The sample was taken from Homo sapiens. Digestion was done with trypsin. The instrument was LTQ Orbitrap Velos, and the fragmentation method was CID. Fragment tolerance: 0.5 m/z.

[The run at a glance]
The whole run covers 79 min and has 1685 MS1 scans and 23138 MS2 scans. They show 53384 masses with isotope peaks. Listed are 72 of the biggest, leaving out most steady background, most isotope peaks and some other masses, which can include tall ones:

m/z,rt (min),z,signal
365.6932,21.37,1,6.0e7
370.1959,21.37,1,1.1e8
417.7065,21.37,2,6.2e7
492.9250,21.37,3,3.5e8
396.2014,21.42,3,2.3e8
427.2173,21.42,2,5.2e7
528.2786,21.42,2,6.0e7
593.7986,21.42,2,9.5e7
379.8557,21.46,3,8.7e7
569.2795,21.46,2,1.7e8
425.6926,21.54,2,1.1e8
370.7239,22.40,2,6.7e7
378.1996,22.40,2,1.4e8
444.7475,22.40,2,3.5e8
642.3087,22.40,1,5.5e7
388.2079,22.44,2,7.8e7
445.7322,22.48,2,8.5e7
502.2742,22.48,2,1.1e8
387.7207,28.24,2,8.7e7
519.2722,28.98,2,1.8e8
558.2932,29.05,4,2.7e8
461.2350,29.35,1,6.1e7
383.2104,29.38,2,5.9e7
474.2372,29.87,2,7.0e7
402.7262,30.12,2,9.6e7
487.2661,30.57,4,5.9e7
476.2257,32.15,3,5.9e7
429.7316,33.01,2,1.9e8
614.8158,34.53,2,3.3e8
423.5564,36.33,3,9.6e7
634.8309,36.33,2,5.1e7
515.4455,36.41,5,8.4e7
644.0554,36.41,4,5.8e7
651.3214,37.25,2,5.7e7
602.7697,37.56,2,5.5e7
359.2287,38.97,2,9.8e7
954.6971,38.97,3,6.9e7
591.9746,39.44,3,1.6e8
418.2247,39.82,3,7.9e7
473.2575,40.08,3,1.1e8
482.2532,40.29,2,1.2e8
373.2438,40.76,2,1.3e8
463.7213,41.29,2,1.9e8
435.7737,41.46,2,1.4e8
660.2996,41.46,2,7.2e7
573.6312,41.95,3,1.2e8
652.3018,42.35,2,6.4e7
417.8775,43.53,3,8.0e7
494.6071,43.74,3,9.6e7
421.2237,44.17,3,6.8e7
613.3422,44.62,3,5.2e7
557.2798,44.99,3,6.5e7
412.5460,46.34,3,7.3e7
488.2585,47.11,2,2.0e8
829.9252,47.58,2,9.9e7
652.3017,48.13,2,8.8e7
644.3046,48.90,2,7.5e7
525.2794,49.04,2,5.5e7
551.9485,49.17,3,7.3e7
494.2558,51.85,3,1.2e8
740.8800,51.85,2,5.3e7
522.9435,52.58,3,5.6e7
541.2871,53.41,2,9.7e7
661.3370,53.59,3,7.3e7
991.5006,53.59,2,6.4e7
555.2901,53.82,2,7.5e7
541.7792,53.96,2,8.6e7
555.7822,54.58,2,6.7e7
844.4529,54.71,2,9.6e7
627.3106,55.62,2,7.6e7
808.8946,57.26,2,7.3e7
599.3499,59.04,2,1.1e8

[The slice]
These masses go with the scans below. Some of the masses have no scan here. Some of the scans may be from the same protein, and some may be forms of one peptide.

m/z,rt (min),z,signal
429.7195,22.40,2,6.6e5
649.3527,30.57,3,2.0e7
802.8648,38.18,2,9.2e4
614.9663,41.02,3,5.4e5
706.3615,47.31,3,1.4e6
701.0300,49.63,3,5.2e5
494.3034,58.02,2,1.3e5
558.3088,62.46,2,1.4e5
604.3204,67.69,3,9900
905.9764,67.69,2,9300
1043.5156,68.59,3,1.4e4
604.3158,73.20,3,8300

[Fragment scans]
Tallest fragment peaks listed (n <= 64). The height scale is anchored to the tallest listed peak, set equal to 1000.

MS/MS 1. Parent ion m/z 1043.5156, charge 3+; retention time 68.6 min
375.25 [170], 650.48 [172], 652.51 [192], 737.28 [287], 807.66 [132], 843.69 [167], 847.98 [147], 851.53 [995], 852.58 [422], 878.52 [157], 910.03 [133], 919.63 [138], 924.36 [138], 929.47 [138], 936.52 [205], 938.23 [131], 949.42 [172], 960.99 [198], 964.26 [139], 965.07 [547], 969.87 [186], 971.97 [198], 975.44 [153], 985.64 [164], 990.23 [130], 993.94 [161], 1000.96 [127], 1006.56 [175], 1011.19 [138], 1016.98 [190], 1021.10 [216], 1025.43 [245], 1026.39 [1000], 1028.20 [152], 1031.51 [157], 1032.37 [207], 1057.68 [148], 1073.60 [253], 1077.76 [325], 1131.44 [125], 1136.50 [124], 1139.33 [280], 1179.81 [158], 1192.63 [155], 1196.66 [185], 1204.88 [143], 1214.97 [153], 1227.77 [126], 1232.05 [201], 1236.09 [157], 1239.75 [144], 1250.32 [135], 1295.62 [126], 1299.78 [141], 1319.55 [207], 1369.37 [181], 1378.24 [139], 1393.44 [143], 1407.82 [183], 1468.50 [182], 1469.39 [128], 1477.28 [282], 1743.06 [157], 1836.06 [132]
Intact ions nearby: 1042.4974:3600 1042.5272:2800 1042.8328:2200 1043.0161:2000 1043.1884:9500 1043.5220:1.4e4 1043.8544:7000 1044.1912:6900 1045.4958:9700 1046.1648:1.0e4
Assignment: YYHGPTPIQSLQYATSQDIINSFQSIR at M+1, probability 60% / YYHGPTPIQSLQ(+0.98)YATSQDIINSFQSIR, probability 20%
From: General transcription factor IIH subunit 1 (GTF2H1, P32780), if the peptide is right
Fragment ions under the best match: y3+ = 375.25 | y5+ = 650.48 | y6+ = 737.28 | y7+ = 851.53 | y7+ isotope = 852.58 | b8+ = 929.47 | b18++ = 1026.39 | b9+ = 1057.68 | b19-H2O++ = 1073.60 | y9+ = 1077.76 | b20++ = 1139.33 | y10+ = 1192.63 | b22++ or b11-H2O+ = 1239.75 | y12+ = 1407.82 | b26-H2O++ = 1468.50 | b26++ = 1477.28 | y15+ = 1743.06

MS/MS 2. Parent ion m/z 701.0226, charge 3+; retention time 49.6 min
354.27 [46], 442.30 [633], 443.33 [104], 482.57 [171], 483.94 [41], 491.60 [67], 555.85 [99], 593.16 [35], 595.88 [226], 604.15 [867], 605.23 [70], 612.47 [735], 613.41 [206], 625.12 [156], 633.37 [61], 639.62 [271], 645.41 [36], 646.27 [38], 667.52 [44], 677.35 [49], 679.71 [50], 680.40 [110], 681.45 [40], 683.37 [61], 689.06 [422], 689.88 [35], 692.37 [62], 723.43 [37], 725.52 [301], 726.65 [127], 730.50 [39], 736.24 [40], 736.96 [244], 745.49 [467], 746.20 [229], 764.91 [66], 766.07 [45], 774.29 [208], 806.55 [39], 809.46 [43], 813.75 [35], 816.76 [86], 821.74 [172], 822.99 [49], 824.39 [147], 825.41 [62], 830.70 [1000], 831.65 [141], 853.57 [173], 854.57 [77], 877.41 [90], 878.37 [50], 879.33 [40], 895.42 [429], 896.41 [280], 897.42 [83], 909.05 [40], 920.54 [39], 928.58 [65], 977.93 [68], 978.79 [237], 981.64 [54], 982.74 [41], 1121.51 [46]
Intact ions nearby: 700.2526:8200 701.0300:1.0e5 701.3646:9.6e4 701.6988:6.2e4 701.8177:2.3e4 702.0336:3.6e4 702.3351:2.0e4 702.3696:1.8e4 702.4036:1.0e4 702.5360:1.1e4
Assignment: EHPEMAEAPQQQLGIPVVK, probability 99%
From: Zinc finger and SCAN domain-containing protein 25 (ZSCAN25, Q6NSZ9)
Fragment ions: y4+ = 442.30 | y4+ isotope = 443.33 | y11++ = 604.15 | y6+ = 612.47 | y6+ isotope = 613.41 | b11++ = 625.12 | y12++ = 639.62 | b6-H2O+ = 677.35 | b12++ = 689.06 | y7+ = 725.52 | y7+ isotope = 726.65 | b13++ = 745.49 | b14++ = 774.29 | b7+ = 824.39 | b7+ isotope = 825.41 | b15++ = 830.70 | y8+ = 853.57 | y8+ isotope = 854.57 | b8-H2O+ = 877.41 | b8-H2O+ isotope = 878.37 | b8+ = 895.42 | b8+ isotope = 896.41 | b17++ = 928.58 | y9+ = 981.64 | y9+ isotope = 982.74

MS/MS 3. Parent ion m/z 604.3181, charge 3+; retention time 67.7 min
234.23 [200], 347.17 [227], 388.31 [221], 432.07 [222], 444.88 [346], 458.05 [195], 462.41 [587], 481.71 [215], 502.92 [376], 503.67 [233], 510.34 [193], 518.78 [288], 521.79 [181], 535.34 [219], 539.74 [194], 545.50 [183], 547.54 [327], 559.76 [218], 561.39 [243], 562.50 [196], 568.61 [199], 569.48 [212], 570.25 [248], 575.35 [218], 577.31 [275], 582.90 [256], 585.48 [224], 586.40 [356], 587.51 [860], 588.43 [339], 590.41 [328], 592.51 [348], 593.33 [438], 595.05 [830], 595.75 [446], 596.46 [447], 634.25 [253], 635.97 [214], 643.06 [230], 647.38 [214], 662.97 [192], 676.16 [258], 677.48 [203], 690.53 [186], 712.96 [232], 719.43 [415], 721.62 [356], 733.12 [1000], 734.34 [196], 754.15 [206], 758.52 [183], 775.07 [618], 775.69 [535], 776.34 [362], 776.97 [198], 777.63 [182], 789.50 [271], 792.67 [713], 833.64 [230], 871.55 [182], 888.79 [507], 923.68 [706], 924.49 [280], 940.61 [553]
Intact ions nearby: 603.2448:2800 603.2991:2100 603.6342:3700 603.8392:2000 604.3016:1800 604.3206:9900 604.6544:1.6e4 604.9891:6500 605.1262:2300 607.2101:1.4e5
Assignment: VYDALNVLMAM(+15.99)NIISK, probability 98%
From: Transcription factor Dp-1 (TFDP1, Q14186) (or a close relative)
Fragment ions: y2+ = 234.23 | b8++ = 444.88 | y8++ = 462.41 | y10++ = 568.61 | y6+ = 721.62 | b13++ = 733.12 | b7-NH3+ = 758.52 | y14++ = 775.07 | y7+ = 792.67 | b8+ = 888.79 | y8+ = 923.68 | y8+ isotope = 924.49

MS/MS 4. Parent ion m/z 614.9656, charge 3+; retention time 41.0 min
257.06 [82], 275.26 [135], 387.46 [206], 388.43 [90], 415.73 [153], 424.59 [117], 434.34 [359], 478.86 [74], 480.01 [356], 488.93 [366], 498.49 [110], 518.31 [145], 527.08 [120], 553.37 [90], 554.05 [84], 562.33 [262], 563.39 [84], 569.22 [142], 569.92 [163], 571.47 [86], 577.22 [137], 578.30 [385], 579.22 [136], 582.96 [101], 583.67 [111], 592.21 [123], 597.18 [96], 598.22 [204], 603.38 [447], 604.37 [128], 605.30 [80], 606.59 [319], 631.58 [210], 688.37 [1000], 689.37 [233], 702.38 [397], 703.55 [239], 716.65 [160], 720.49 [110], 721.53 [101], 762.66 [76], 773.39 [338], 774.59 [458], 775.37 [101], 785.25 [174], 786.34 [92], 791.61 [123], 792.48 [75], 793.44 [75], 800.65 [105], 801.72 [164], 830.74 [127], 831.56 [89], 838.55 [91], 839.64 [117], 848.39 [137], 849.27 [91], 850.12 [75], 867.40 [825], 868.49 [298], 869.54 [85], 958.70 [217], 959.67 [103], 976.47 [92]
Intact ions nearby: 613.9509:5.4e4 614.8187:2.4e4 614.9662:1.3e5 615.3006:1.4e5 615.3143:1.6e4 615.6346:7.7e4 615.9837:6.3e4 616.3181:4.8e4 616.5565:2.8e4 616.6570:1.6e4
Assignment: EIVHIQAGQC[+45.9877]GN[+0.9840]QIGTK, probability 60% / EIVHIQAGQC[+45.9877]GNQ[+0.9840]IGTK, probability 20%
From: Tubulin beta-6 chain (TUBB6, Q9BUF5)
Fragment ions under the best match: y8++ = 434.34 | b9-H2O++ = 480.01 | b9++ = 488.93 | y9++ = 498.49 | y10++ = 527.08 | y11++ = 562.33 | b5+ or b11++ = 592.21 | b6-H2O+ = 702.38 | b6-H2O+ isotope = 703.55 | b6+ = 720.49 | b7-H2O+ = 773.39 | b8+ = 848.39 | b8+ isotope = 849.27 | y8+ = 867.40 | y8+ isotope = 868.49 | b9+ = 976.47

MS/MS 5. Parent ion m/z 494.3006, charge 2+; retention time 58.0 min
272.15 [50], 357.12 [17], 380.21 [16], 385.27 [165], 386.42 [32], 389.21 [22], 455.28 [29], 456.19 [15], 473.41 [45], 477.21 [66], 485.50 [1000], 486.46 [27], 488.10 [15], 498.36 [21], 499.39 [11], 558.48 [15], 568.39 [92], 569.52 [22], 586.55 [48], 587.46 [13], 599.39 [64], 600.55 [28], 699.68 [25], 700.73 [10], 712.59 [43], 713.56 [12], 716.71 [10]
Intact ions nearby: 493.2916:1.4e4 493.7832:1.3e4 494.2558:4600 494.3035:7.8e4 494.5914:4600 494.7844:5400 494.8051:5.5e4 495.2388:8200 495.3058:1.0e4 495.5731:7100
Assignment: QFLTILPR, probability 99%
From: Zinc finger and SCAN domain-containing protein 25 (ZSCAN25, Q6NSZ9) (or a close relative)
Fragment ions: y2+ = 272.15 | y3+ = 385.27 | y3+ isotope = 386.42 | b3+ = 389.21 | parent-H2O++ = 485.50 | y4+ = 498.36 | y5+ = 599.39 | y5+ isotope = 600.55 | y6+ = 712.59 | y6+ isotope = 713.56

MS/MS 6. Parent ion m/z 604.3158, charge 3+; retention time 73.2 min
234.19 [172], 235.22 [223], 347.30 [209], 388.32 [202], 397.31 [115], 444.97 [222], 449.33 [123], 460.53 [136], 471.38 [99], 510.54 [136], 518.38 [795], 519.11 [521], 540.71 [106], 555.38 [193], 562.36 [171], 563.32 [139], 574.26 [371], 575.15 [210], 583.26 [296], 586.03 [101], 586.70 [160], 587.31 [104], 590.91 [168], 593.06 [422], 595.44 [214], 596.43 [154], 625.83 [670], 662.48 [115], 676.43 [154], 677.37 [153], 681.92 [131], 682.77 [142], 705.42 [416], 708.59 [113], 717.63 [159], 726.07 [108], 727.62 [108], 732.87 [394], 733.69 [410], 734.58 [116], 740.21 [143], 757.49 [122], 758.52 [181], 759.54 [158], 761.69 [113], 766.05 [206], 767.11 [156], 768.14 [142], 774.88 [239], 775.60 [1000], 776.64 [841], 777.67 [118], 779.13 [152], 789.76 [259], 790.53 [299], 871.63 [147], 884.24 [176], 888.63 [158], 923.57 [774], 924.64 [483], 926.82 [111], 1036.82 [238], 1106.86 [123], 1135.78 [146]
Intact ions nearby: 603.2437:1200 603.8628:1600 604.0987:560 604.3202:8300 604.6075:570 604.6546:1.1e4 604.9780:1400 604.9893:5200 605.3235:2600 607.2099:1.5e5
The same precursor as scan 3, but 5 min later. A modification may sit on another residue here, which would move the fragments between the two sites. Recurring here: that scan's b8+, b8++, b13++, y2+, y8+ and y14++.
Assignment: VYDALNVLM(+15.99)AMNIISK, probability 99%
From: Transcription factor Dp-1 (TFDP1, Q14186) (or a close relative)
Fragment ions: y2+ = 234.19 | a2+ = 235.22 | y3+ = 347.30 | b8++ = 444.97 | b4+ = 449.33 | y4+ = 460.53 | b9++ = 518.38 | y9++ = 519.11 | b5+ = 562.36 | y5+ = 574.26 | y11++ = 625.83 | b6+ or b12++ = 676.43 | y12++ = 681.92 | y6+ = 705.42 | y13++ = 717.63 | b13++ = 732.87 | b7-H2O+ = 757.49 | y7-H2O+ or b7-NH3+ = 758.52 | y14++ = 774.88 | b14++ = 789.76 | b8+ = 888.63 | y8+ = 923.57 | y8+ isotope = 924.64 | y9+ = 1036.82 | y10+ = 1135.78

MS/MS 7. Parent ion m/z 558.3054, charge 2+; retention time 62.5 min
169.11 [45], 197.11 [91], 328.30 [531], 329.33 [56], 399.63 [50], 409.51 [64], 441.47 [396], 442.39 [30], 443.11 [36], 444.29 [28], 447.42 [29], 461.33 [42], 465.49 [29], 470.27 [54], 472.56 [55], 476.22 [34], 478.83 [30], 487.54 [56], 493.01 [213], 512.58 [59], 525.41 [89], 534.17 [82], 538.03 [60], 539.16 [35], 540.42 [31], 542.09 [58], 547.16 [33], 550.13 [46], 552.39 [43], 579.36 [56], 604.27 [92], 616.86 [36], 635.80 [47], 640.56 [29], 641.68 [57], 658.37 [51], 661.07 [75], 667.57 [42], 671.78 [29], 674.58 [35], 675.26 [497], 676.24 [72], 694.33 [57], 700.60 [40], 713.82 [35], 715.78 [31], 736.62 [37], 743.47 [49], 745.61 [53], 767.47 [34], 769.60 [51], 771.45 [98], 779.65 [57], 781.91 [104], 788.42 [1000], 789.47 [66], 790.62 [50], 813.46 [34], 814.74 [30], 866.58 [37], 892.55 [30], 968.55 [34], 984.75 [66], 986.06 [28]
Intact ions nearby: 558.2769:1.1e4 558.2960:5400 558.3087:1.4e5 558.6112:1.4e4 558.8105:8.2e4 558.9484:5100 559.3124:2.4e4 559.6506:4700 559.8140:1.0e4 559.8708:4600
Assignment: AFQEQALPVL, probability 99%
From: Zinc finger and SCAN domain-containing protein 25 (ZSCAN25, Q6NSZ9)
Fragment ions: y3+ = 328.30 | y4+ = 441.47 | y4+ isotope = 442.39 | b4+ = 476.22 | b5+ = 604.27 | y6+ = 640.56 | b6-NH3+ = 658.37 | b6+ = 675.26 | b6+ isotope = 676.24 | y7+ = 769.60 | b7-NH3+ = 771.45 | b7+ = 788.42 | b7+ isotope = 789.47 | b9+ = 984.75

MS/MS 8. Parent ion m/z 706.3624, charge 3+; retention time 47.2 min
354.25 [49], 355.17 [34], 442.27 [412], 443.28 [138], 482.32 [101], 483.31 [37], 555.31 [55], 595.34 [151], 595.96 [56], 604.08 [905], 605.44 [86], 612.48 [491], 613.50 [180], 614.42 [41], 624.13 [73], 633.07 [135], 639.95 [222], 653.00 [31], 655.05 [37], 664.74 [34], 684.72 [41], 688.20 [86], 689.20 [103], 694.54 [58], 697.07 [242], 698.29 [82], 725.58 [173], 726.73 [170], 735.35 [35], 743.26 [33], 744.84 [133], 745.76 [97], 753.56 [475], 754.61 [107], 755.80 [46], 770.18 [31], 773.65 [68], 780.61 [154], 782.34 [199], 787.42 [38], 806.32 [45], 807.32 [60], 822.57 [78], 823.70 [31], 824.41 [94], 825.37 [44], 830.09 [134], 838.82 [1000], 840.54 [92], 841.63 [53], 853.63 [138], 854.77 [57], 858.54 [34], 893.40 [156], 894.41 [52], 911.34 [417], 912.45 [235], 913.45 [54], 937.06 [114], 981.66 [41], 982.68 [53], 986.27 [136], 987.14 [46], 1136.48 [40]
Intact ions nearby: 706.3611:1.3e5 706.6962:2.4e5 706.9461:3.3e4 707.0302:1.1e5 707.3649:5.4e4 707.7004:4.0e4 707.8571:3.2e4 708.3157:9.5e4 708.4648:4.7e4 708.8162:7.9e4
Compared with scan 2, this peptide measures about 16.02 Da heavier. Recurring here: that scan's y4+, y6+, y7+, y8+, y9+ and y11++. Shifted by that mass, divided by the ion's charge: that scan's b7+ to 840.54, b8+ to 911.34, b11++ to 633.07, b12++ to 697.07, b13++ to 753.56.
Assignment: EHPEM(+15.99)AEAPQQQLGIPVVK, probability 99%
From: Zinc finger and SCAN domain-containing protein 25 (ZSCAN25, Q6NSZ9)
Fragment ions: y4+ = 442.27 | y4+ isotope = 443.28 | y11++ = 604.08 | y6+ = 612.48 | y6+ isotope = 613.50 | b11++ = 633.07 | b12++ = 697.07 | y7+ = 725.58 | b13++ = 753.56 | b14++ = 782.34 | b15++ = 838.82 | b7+ = 840.54 | b7+ isotope = 841.63 | y8+ = 853.63 | y8+ isotope = 854.77 | b8-H2O+ = 893.40 | b8-H2O+ isotope = 894.41 | b8+ = 911.34 | b8+ isotope = 912.45 | y9+ = 981.66 | b10+ = 1136.48

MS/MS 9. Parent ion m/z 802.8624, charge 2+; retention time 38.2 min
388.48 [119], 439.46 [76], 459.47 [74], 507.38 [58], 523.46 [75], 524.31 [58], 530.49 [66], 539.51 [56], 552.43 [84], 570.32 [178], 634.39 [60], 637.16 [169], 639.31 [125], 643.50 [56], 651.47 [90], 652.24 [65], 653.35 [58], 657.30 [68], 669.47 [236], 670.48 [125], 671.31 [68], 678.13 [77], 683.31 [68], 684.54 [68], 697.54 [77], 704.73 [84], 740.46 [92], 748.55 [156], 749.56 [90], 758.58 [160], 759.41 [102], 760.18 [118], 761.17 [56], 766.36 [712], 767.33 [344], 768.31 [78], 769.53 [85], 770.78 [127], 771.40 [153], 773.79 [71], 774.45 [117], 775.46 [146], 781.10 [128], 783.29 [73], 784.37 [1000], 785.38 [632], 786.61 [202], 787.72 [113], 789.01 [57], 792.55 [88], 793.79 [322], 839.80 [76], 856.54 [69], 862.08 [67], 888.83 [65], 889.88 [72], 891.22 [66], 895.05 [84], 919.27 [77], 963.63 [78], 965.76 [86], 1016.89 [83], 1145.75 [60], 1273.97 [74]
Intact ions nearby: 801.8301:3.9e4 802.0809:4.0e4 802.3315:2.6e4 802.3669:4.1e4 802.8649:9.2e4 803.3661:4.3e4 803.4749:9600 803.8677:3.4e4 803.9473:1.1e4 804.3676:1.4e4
Assignment: SPM(+15.99)QEEEDLAAGVGR, probability 90%
From: Ubiquitin carboxyl-terminal hydrolase BAP1 (BAP1, Q92560)
Fragment ions: y6+ = 530.49 | y7+ = 643.50 | y8-H2O+ = 740.46 | y8+ = 758.58 | y8+ isotope = 759.41 | parent-H2O++ = 793.79

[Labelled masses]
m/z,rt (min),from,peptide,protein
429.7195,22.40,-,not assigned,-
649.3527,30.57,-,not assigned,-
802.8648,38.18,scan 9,SPM(+15.99)QEEEDLAAGVGR,BAP1
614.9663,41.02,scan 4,EIVHIQAGQC[+45.9877]GN[+0.9840]QIGTK (site uncertain),TUBB6
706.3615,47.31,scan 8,EHPEM(+15.99)AEAPQQQLGIPVVK,ZSCAN25
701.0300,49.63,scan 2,EHPEMAEAPQQQLGIPVVK,ZSCAN25
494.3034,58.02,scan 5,QFLTILPR,ZSCAN25 (or a close relative)
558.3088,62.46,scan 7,AFQEQALPVL,ZSCAN25
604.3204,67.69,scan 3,VYDALNVLMAM(+15.99)NIISK,TFDP1 (or a close relative)
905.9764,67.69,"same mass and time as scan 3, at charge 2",VYDALNVLMAM(+15.99)NIISK,TFDP1 (or a close relative)
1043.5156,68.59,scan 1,YYHGPTPIQSLQYATSQDIINSFQSIR at M+1 (uncertain),"GTF2H1, if the peptide is right"
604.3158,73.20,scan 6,VYDALNVLM(+15.99)AMNIISK,TFDP1 (or a close relative)

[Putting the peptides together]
- Scans 2, 5, 7 and 8: 3 peptides of Zinc finger and SCAN domain-containing protein 25 (ZSCAN25, Q6NSZ9). These scans cover residues 4-22, 89-96 and 192-201 of its 544 residues. 1 of the peptides could also come from a close relative.